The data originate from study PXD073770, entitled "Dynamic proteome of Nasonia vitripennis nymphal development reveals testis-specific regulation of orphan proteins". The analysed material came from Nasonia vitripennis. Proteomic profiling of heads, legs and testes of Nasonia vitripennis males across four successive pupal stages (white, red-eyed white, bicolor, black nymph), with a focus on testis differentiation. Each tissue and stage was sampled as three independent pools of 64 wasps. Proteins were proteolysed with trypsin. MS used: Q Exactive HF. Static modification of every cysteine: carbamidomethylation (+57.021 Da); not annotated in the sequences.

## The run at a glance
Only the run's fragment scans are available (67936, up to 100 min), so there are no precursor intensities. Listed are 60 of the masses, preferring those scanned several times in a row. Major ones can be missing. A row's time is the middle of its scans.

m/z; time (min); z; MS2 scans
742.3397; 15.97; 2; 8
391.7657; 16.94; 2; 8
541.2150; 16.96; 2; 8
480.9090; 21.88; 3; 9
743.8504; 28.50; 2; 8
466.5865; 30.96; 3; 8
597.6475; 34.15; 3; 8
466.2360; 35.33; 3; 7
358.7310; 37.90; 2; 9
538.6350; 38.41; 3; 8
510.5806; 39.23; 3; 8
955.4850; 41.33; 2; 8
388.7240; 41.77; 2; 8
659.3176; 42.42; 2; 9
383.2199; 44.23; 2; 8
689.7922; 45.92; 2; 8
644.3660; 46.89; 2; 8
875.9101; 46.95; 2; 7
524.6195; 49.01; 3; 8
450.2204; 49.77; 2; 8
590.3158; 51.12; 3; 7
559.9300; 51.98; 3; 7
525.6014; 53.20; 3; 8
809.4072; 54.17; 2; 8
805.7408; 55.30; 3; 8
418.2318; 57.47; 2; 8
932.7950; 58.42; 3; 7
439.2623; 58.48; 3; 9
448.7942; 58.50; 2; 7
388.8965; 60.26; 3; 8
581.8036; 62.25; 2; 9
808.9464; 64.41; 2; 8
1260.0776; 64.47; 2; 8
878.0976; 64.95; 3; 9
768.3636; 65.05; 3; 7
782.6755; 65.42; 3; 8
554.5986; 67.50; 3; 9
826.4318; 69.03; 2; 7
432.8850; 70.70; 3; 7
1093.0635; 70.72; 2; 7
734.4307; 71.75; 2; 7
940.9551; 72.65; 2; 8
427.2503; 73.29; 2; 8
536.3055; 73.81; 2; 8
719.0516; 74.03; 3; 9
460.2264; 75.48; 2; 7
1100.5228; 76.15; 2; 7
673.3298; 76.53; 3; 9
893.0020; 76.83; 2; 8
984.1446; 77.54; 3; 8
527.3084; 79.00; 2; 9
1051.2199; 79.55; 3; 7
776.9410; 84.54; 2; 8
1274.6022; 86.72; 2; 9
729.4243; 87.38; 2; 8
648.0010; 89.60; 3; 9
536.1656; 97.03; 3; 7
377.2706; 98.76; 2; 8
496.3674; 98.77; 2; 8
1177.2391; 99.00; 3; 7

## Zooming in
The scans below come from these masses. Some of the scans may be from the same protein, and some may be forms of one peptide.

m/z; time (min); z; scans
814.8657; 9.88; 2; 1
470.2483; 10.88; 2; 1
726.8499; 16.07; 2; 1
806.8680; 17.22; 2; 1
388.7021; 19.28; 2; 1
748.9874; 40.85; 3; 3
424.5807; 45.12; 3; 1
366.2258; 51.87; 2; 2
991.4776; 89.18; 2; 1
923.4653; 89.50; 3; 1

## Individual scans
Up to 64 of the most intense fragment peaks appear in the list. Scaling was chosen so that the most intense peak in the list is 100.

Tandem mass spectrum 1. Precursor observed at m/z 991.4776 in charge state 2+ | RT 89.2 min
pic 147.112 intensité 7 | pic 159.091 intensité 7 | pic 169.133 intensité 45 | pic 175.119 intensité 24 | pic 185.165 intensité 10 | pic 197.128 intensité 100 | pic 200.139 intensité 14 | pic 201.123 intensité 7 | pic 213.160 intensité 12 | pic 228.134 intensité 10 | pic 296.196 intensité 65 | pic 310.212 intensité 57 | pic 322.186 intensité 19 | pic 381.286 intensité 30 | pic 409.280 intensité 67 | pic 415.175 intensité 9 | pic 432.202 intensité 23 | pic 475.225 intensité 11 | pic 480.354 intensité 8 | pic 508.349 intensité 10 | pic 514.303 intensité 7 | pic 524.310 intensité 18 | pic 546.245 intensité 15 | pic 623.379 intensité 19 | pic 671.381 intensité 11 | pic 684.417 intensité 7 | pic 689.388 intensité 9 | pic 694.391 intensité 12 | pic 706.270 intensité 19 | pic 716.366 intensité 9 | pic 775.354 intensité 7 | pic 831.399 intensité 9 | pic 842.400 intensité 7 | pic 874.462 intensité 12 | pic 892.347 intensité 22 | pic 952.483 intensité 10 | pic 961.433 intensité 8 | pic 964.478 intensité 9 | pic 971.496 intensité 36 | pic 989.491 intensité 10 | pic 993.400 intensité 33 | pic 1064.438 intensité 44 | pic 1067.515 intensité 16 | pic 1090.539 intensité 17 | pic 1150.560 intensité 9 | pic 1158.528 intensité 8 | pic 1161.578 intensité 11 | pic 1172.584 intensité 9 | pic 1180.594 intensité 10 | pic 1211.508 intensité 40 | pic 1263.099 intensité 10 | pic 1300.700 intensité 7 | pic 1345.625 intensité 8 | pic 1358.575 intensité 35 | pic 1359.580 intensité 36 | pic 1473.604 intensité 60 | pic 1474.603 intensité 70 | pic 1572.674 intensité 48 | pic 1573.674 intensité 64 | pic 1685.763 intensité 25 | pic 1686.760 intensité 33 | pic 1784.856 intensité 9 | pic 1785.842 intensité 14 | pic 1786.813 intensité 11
Assignments: {"Imm-W": 159.091, "a2": 169.133, "y1": 175.119, "int(VI-CO)": 185.165, "b2": 197.128, "int(VI)": 213.160, "b3": 296.196, "int(PVI)": 310.212, "a4": 381.286, "b4": 409.280, "y3-NH3": 415.175, "y3": 432.202, "a5": 480.354, "b5": 508.349, "int(PVIVD)": 524.310, "y4": 546.245, "b6": 623.379, "y5": 706.270, "y6": 892.347, "y7": 993.400, "y8": 1064.438, "y9": 1211.508, "y10": 1358.575, "y10 M+1": 1359.580, "y11": 1473.604, "y11 M+1": 1474.603, "y12": 1572.674, "y12 M+1": 1573.674, "y13": 1685.763, "y13 M+1": 1686.760}
Ranked matches: {"VPVIVDFFATWCNPCR picked at isotope +1": "99%"}
Protein: Thioredoxin domain-containing protein (100115610, A0A7M7G2E9)

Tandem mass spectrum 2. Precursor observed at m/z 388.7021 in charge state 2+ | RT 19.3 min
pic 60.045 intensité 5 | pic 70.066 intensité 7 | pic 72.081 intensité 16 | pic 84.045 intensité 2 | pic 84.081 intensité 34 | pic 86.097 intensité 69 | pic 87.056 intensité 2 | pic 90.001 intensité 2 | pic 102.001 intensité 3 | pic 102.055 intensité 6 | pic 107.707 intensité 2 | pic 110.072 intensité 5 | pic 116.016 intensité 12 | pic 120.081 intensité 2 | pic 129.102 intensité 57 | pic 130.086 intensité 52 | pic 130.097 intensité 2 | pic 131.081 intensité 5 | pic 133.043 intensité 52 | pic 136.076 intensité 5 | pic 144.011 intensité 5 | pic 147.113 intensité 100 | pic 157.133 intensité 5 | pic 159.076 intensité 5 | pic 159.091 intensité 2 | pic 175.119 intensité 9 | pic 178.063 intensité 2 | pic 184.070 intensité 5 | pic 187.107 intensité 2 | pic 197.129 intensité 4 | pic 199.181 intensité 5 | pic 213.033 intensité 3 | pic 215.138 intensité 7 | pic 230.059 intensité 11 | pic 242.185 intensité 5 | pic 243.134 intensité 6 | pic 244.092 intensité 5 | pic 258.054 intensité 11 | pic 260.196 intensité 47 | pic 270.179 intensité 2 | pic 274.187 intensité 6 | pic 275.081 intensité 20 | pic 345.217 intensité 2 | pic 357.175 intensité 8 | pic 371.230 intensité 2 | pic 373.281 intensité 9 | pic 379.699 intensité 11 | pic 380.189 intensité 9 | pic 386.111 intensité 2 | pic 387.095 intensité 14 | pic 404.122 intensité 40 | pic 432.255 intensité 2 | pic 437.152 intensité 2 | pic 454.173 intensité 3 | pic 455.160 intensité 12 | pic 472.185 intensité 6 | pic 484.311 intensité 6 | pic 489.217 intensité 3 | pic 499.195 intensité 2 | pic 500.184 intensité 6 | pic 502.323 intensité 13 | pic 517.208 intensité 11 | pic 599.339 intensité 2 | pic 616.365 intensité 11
Assignments: -
Ranked matches: no reliable match

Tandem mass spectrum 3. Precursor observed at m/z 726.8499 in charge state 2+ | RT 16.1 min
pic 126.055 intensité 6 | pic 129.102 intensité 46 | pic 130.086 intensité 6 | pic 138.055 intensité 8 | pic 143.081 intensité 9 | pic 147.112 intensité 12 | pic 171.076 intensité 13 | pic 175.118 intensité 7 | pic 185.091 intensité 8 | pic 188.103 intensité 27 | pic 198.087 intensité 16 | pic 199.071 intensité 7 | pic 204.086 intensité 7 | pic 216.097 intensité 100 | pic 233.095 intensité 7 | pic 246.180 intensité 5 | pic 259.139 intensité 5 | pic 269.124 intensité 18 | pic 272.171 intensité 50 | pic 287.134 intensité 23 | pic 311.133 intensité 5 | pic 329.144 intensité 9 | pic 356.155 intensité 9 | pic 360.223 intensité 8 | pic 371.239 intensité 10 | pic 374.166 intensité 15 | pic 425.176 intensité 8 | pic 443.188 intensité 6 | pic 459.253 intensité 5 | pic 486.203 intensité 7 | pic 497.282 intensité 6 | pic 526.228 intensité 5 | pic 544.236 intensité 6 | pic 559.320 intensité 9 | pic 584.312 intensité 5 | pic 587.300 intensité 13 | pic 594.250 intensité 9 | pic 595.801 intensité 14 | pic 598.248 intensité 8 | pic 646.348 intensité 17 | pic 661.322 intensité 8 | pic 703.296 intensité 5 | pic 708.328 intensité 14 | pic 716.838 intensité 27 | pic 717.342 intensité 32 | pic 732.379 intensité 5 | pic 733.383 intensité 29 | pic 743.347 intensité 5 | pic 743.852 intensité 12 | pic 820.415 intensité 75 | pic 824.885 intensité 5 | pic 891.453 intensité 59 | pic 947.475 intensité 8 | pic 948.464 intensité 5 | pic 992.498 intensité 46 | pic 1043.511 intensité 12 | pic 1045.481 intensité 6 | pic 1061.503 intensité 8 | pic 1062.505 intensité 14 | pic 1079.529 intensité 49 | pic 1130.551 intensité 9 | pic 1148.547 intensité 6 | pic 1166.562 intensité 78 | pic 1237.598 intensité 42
Assignments: {"y1": 175.118, "a2": 188.103, "b2-H2O": 198.087, "b2-NH3": 199.071, "b2": 216.097, "a3": 259.139, "b3-H2O": 269.124, "y2": 272.171, "b3": 287.134, "b4-H2O": 356.155, "y3": 371.239, "b4": 374.166, "b5-H2O": 443.188, "b6-H2O": 544.236, "y5": 559.320, "y6": 646.348, "y7": 733.383, "y8": 820.415, "y9": 891.453, "y10": 992.498, "y11-NH3": 1062.505, "y11": 1079.529, "y12-H2O": 1148.547, "y12": 1166.562, "y13": 1237.598}
Ranked matches: {"NTASSTASSSSTVPR": "99%"}
Protein: Uncharacterized protein (100118242, A0A7M7G364)

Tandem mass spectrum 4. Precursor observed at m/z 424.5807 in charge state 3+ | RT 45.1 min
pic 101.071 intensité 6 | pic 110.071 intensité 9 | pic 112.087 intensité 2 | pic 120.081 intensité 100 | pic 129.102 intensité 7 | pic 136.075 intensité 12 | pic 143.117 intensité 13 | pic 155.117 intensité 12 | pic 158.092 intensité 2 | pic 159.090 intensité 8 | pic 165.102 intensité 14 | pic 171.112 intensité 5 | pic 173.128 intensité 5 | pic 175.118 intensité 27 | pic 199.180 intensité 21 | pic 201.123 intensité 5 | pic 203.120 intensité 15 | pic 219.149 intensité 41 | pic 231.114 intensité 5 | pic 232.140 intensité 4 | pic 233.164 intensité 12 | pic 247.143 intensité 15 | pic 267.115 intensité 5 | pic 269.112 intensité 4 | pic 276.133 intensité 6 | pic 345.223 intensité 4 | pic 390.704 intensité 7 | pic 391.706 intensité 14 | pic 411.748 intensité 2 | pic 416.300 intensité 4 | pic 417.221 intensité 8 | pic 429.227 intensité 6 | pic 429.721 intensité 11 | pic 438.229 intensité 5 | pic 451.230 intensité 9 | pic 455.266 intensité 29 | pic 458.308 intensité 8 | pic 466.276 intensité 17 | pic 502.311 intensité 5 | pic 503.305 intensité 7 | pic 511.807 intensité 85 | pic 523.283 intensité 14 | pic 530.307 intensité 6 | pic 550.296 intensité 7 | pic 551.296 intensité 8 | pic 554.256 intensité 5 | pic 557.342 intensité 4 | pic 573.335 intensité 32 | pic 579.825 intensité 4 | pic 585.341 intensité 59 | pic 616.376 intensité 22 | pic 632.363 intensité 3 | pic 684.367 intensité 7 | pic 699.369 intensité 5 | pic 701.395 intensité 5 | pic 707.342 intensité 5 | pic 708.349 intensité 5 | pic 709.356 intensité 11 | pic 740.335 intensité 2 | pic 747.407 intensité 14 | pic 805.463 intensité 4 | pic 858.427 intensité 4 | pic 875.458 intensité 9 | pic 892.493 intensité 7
Assignments: {"Imm-Q": 101.071, "Imm-R-NH3": 112.087, "y1-NH3": 158.092, "y1": 175.118, "a2": 199.180, "y3": 416.300, "y7-H2O++": 429.227, "y7-NH3++": 429.721, "y7++": 438.229, "y9++": 523.283, "y10++": 579.825, "y5": 632.363, "y6": 747.407, "y7-NH3": 858.427, "y7": 875.458}
Ranked matches: {"IIGLQDTDKLR": "99%"}
Protein: Thioredoxin domain-containing protein (100115610, A0A7M7G2E9)

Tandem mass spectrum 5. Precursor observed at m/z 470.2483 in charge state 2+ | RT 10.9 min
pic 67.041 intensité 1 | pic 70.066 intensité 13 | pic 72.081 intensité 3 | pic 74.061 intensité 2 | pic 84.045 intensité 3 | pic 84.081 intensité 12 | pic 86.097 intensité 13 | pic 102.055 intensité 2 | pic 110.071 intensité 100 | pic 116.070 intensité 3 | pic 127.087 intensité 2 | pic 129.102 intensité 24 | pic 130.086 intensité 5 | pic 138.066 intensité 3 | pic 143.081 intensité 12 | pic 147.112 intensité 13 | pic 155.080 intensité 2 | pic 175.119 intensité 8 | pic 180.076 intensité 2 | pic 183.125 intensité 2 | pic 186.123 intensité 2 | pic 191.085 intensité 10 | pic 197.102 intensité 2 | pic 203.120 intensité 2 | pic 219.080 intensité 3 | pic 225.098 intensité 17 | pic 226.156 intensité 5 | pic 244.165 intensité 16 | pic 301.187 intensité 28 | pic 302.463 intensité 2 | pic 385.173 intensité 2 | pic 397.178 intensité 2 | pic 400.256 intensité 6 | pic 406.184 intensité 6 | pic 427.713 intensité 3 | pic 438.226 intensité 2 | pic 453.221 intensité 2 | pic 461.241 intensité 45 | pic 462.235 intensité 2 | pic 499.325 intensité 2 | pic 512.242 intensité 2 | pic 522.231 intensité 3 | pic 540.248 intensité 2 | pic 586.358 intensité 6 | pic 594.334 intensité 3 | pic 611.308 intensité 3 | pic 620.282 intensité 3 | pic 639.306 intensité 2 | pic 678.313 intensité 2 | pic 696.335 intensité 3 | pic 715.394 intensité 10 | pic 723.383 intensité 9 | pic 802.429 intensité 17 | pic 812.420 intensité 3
Assignments: {"Imm-P": 70.066, "Imm-V": 72.081, "Imm-E-H2O": 84.045, "Imm-K-NH3": 84.081, "Imm-E": 102.055, "Imm-H": 110.071, "int(GP-CO)": 127.087, "y1-H2O": 129.102, "y1-NH3": 130.086, "y1": 147.112, "int(GP)": 155.080, "a2": 197.102, "b2": 225.098, "y2-H2O": 226.156, "y2": 244.165, "y3": 301.187, "y4": 400.256, "parent-H2O++": 461.241, "y5": 499.325, "a5": 512.242, "b5-H2O": 522.231, "b5": 540.248, "y6": 586.358, "b6": 639.306, "b7-H2O": 678.313, "b7": 696.335, "y7": 715.394, "y8": 802.429}
Ranked matches: {"HSESVVGPK": "99%"}
Protein: Uncharacterized protein (100118242, A0A7M7G364)

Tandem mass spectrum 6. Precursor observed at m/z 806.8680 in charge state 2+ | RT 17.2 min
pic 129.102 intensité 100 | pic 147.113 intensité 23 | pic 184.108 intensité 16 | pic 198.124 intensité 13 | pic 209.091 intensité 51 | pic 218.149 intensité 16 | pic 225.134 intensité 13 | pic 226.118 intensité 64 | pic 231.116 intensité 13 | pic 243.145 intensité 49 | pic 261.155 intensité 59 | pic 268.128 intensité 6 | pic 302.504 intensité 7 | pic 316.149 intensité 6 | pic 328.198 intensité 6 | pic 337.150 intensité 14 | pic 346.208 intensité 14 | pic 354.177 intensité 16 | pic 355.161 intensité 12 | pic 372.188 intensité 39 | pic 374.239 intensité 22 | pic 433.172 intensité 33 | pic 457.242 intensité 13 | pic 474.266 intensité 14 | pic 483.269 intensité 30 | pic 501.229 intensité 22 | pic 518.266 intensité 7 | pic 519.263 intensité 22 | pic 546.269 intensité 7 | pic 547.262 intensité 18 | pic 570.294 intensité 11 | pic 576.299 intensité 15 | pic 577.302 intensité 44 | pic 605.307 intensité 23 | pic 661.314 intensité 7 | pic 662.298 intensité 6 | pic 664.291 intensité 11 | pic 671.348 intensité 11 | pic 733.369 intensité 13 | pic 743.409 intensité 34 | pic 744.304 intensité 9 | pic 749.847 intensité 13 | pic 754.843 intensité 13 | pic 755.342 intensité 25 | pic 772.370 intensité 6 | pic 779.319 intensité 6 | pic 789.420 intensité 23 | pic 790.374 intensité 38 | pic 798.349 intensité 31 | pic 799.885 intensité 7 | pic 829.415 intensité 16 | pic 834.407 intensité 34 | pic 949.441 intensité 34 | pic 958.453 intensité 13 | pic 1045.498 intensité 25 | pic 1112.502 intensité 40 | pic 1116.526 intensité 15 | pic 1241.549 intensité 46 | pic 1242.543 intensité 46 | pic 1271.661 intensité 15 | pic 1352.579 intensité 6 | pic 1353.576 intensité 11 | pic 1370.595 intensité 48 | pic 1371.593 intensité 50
Assignments: {"y1-H2O": 129.102, "y1": 147.113, "y2": 218.149, "b2-H2O": 225.134, "b2-NH3": 226.118, "b2": 243.145, "y3-H2O": 328.198, "y3": 346.208, "b3-H2O": 354.177, "b3-NH3": 355.161, "b3": 372.188, "y4-NH3": 457.242, "y4": 474.266, "b4": 501.229, "y5": 605.307, "b5": 664.291, "y6": 733.369, "y12++": 749.847, "b6": 779.319, "parent-NH3++": 798.349, "y7": 834.407, "y8": 949.441, "y9": 1112.502, "y10": 1241.549, "y10 M+1": 1242.543, "y11-H2O": 1352.579, "y11-NH3": 1353.576, "y11": 1370.595, "y11 M+1": 1371.593}
Ranked matches: {"NKEEYDTQMQQAK": "99%"}
Protein: Uncharacterized protein (100118242, A0A7M7G364)

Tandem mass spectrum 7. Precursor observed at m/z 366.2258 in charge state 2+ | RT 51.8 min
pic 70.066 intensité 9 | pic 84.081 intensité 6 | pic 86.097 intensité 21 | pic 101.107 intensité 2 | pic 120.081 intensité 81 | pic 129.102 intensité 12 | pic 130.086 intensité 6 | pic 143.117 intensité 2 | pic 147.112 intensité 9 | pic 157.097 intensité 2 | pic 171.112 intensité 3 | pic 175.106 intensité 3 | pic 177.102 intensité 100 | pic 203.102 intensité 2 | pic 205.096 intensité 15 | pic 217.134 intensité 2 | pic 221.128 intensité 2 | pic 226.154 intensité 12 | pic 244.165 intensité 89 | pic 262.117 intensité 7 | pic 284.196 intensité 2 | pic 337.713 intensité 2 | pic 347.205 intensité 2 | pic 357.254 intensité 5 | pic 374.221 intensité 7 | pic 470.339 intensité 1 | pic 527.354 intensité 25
Assignments: {"Imm-P": 70.066, "Imm-K-NH3": 84.081, "Imm-L/I": 86.097, "Imm-K": 101.107, "Imm-F": 120.081, "y1-H2O": 129.102, "y1-NH3": 130.086, "int(GL-CO)": 143.117, "y1": 147.112, "int(GL)": 171.112, "a2": 177.102, "b2": 205.096, "y2-H2O": 226.154, "y2": 244.165, "b3": 262.117, "int(GLI)": 284.196, "y6++": 337.713, "y5": 527.354}
Ranked matches: {"GFGLIPK": "80%", "GFGILPK": "15%"}
Protein: vitamin-K-epoxide reductase (warfarin-sensitive) (100121150, A0A7M7GEP9)

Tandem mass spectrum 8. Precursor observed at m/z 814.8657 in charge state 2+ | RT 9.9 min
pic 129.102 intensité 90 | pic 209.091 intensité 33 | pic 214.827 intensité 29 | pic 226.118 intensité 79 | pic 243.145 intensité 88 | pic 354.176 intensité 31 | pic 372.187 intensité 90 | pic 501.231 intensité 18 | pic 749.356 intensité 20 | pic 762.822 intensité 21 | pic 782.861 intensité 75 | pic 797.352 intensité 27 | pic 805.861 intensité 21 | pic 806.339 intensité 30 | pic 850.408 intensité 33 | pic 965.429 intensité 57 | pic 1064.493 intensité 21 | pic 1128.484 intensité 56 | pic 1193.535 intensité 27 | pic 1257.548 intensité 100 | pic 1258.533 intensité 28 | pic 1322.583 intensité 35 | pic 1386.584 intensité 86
Against scan 6, the neutral mass is about 16.00 Da heavier. The peaks in common include scan 6's b2, b3 and b4. Shifted by that mass: that scan's y6 to 749.356, y7 to 850.408, y8 to 965.429, y9 to 1128.484, y10 to 1257.548.
Assignments: {"y1-H2O": 129.102, "b2-NH3": 226.118, "b2": 243.145, "b3-H2O": 354.176, "b3": 372.187, "b4": 501.231, "y6": 749.356, "parent-CH4SO++": 782.861, "parent-H2O++": 805.861, "parent-NH3++": 806.339, "y7": 850.408, "y8": 965.429, "y9-CH4SO": 1064.493, "y9": 1128.484, "y10-CH4SO": 1193.535, "y10": 1257.548, "y11-CH4SO": 1322.583, "y11": 1386.584}
Ranked matches: {"NKEEYDTQM[Oxidation]QQAK": "99%"}
Protein: Uncharacterized protein (100118242, A0A7M7G364)

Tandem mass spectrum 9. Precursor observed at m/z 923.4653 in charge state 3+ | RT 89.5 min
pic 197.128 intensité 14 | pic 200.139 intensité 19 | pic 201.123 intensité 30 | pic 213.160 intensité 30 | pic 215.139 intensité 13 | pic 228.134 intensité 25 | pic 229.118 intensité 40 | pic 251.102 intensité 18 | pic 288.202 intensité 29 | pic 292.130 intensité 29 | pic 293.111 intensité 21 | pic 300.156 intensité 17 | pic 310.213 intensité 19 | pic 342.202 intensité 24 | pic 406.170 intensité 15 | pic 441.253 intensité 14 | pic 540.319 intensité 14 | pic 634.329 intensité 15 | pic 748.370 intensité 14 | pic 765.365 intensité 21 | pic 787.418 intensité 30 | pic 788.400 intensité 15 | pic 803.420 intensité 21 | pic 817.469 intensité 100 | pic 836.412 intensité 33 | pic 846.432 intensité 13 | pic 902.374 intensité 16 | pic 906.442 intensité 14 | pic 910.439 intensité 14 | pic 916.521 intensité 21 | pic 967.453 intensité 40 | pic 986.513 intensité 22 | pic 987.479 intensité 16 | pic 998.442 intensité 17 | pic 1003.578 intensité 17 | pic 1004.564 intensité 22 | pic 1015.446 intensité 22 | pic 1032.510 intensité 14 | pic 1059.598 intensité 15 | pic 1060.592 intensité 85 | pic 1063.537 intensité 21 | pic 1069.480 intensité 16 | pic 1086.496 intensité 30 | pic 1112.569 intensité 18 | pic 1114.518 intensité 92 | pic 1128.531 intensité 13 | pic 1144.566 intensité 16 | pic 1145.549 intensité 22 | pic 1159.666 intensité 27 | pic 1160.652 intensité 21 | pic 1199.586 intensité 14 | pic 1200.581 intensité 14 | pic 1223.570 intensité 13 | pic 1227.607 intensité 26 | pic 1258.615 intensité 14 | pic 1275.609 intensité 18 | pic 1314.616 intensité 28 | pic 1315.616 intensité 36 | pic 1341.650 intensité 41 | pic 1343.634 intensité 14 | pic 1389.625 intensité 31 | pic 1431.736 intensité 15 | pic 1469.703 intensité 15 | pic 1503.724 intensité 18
Assignments: {"int(DLA)": 300.156, "int(PVL)": 310.213, "int(PVLM)": 441.253, "int(PVLMV)": 540.319, "y7": 817.469, "b8": 902.374, "y8": 916.521, "b9-NH3": 998.442, "y9": 1003.578, "b9": 1015.446, "y10": 1060.592, "b10-NH3": 1069.480, "b10": 1086.496, "y11": 1159.666, "b11": 1199.586, "b11 M+1": 1200.581, "b12": 1314.616, "b12 M+1": 1315.616}
Ranked matches: {"VDIDENTDLALDYEVGSVPVLMVMK picked at isotope +3": "90%"}
Protein: Thioredoxin domain-containing protein (100115610, A0A7M7G2E9)

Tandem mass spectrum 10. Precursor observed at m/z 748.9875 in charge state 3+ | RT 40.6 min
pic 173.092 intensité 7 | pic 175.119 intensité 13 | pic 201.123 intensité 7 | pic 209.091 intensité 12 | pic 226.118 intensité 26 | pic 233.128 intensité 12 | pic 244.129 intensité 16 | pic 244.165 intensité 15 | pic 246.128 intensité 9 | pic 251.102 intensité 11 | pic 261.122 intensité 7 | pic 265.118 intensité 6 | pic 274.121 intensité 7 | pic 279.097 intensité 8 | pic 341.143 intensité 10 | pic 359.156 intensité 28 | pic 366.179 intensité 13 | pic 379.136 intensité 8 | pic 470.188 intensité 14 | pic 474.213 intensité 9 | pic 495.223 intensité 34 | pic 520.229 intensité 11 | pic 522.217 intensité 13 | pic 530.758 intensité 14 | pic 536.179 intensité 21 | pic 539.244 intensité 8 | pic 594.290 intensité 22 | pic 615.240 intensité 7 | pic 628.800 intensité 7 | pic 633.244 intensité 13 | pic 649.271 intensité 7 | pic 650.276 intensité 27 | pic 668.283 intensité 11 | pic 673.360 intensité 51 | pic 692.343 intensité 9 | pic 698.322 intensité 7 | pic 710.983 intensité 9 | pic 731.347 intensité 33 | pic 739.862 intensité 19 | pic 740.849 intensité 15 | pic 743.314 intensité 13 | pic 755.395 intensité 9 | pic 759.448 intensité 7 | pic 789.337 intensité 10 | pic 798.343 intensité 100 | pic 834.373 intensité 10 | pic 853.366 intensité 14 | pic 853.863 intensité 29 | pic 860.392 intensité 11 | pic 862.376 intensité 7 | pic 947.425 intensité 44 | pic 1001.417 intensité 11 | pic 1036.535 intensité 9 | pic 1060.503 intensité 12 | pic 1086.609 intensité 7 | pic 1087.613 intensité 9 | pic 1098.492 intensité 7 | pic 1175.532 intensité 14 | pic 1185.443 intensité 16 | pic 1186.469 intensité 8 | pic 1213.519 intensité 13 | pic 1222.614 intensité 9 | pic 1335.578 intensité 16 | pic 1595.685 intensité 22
Assignments: {"int(IS)": 201.123, "b2-H2O": 226.118, "int(PY-CO)": 233.128, "b2": 244.129, "int(DY-CO)": 251.102, "int(PY)": 261.122, "int(DY)": 279.097, "b3-H2O": 341.143, "b3": 359.156, "y6++": 366.179, "y8++": 474.213, "y4": 495.223, "b4": 522.217, "y9++": 530.758, "int(PYCD)": 536.179, "y5": 594.290, "b5-NH3": 633.244, "b5": 650.276, "y11++": 668.283, "y6": 731.347, "parent-NH3+++": 743.314, "y13-H2O++": 789.337, "y13++": 798.343, "y14-H2O++": 853.366, "y14-NH3++": 853.863, "y7": 860.392, "y14++": 862.376, "y8": 947.425, "y16++": 1001.417, "y9": 1060.503, "y10": 1175.532, "b9": 1185.443, "y11": 1335.578, "y13": 1595.685}
Ranked matches: {"DKDYQPYCDISEHVSCTK": "99%"}
Protein: vitamin-K-epoxide reductase (warfarin-sensitive) (100121150, A0A7M7GEP9)

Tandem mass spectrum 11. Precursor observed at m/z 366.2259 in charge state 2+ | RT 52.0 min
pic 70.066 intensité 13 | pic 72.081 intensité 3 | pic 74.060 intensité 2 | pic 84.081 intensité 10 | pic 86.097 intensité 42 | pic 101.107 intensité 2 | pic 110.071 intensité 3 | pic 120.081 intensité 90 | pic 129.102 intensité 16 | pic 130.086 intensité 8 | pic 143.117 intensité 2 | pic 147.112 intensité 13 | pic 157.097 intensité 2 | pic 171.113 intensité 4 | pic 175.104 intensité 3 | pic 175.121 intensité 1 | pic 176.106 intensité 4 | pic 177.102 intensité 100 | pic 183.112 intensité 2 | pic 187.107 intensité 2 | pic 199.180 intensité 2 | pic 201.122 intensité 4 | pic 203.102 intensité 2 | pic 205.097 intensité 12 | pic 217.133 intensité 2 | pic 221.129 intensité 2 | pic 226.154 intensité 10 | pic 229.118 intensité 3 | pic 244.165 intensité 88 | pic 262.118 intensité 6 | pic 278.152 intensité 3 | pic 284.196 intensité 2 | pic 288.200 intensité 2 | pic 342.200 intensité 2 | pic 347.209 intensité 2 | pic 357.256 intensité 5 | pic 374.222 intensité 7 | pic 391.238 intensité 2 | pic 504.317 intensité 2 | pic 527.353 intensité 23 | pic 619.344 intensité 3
Assignments: {"Imm-P": 70.066, "Imm-K-NH3": 84.081, "Imm-L/I": 86.097, "Imm-K": 101.107, "Imm-F": 120.081, "y1-H2O": 129.102, "y1-NH3": 130.086, "int(GL-CO)": 143.117, "y1": 147.112, "int(GL)": 171.113, "a2": 177.102, "b2": 205.097, "y2-H2O": 226.154, "y2": 244.165, "b3": 262.118, "int(GLI)": 284.196, "y5": 527.353}
Ranked matches: {"GFGLIPK": "80%", "GFGILPK": "15%"}
Protein: vitamin-K-epoxide reductase (warfarin-sensitive) (100121150, A0A7M7GEP9)

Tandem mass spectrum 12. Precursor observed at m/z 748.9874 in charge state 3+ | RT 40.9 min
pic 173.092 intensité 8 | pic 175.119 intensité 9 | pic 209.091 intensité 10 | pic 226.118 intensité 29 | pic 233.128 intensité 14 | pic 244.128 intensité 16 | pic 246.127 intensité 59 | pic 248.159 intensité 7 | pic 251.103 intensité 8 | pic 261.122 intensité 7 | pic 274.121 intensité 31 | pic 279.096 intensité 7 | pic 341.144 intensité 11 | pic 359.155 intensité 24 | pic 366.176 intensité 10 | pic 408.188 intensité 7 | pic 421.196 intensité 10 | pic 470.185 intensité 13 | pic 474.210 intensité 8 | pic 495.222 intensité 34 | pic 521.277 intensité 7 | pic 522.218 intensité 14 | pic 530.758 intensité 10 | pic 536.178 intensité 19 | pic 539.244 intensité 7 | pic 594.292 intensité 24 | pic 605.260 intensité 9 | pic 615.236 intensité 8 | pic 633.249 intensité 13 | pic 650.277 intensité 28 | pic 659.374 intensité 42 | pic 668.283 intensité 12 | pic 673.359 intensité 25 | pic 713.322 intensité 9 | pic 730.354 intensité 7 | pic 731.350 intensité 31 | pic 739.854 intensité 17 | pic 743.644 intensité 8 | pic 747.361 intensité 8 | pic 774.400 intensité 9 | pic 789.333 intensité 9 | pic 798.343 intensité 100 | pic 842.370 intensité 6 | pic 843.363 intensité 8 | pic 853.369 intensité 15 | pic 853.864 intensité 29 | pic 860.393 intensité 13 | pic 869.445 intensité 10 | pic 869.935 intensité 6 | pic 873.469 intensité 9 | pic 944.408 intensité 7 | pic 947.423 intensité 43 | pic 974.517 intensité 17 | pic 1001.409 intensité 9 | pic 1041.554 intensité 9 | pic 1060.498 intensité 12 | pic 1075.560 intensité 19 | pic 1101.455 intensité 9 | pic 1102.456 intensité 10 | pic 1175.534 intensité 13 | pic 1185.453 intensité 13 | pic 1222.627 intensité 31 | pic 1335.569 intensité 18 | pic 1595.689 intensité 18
The same precursor as scan 10 and at about the same time. Recurring here: scan 10's y9, y9++, y10, y11, y11++, y13, y13++ and y16++.
Assignments: {"b2-H2O": 226.118, "int(PY-CO)": 233.128, "b2": 244.128, "y2": 248.159, "int(DY-CO)": 251.103, "int(PY)": 261.122, "int(DY)": 279.096, "b3-H2O": 341.144, "b3": 359.155, "y6++": 366.176, "y3": 408.188, "y8++": 474.210, "y4": 495.222, "b4": 522.218, "y9++": 530.758, "int(PYCD)": 536.178, "y5": 594.292, "b5-NH3": 633.249, "b5": 650.277, "y11++": 668.283, "y6": 731.350, "y13-H2O++": 789.333, "y13++": 798.343, "y7-H2O": 842.370, "y7-NH3": 843.363, "y14-H2O++": 853.369, "y14-NH3++": 853.864, "y7": 860.393, "y8": 947.423, "y16++": 1001.409, "y9": 1060.498, "y10": 1175.534, "b9": 1185.453, "y11": 1335.569, "y13": 1595.689}
Ranked matches: {"DKDYQPYCDISEHVSCTK": "99%"}
Protein: vitamin-K-epoxide reductase (warfarin-sensitive) (100121150, A0A7M7GEP9)

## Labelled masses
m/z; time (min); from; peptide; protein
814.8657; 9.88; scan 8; NKEEYDTQM[Oxidation]QQAK; Uncharacterized protein (A0A7M7G364)
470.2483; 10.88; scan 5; HSESVVGPK; Uncharacterized protein (A0A7M7G364)
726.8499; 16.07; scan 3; NTASSTASSSSTVPR; Uncharacterized protein (A0A7M7G364)
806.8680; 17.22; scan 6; NKEEYDTQMQQAK; Uncharacterized protein (A0A7M7G364)
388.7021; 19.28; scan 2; unassigned; -
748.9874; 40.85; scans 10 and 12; DKDYQPYCDISEHVSCTK; vitamin-K-epoxide reductase (warfarin-sensitive) (A0A7M7GEP9)
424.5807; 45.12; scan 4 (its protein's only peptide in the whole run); IIGLQDTDKLR; Thioredoxin domain-containing protein (A0A7M7G2E9) (rests on one peptide)
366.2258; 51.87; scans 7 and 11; GFGLIPK (I or L uncertain); vitamin-K-epoxide reductase (warfarin-sensitive) (A0A7M7GEP9)
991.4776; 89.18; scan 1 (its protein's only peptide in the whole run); VPVIVDFFATWCNPCR picked at isotope +1; Thioredoxin domain-containing protein (A0A7M7G2E9) (rests on one peptide)
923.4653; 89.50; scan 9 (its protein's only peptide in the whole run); VDIDENTDLALDYEVGSVPVLMVMK picked at isotope +3; Thioredoxin domain-containing protein (A0A7M7G2E9) (rests on one peptide)

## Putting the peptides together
- Scans 1, 4 and 9: 3 peptides of Thioredoxin domain-containing protein (100115610, A0A7M7G2E9). These scans cover residues 49-64, 86-110 and 118-128 of its 137 residues.
- Scans 3, 5, 6 and 8: 3 peptides of Uncharacterized protein (100118242, A0A7M7G364). These scans cover residues 36-59 and 142-154 of its 155 residues.
- Scans 7, 10, 11 and 12: 2 peptides of vitamin-K-epoxide reductase (warfarin-sensitive) (100121150, A0A7M7GEP9). These scans cover residues 43-60 and 69-75 of its 169 residues.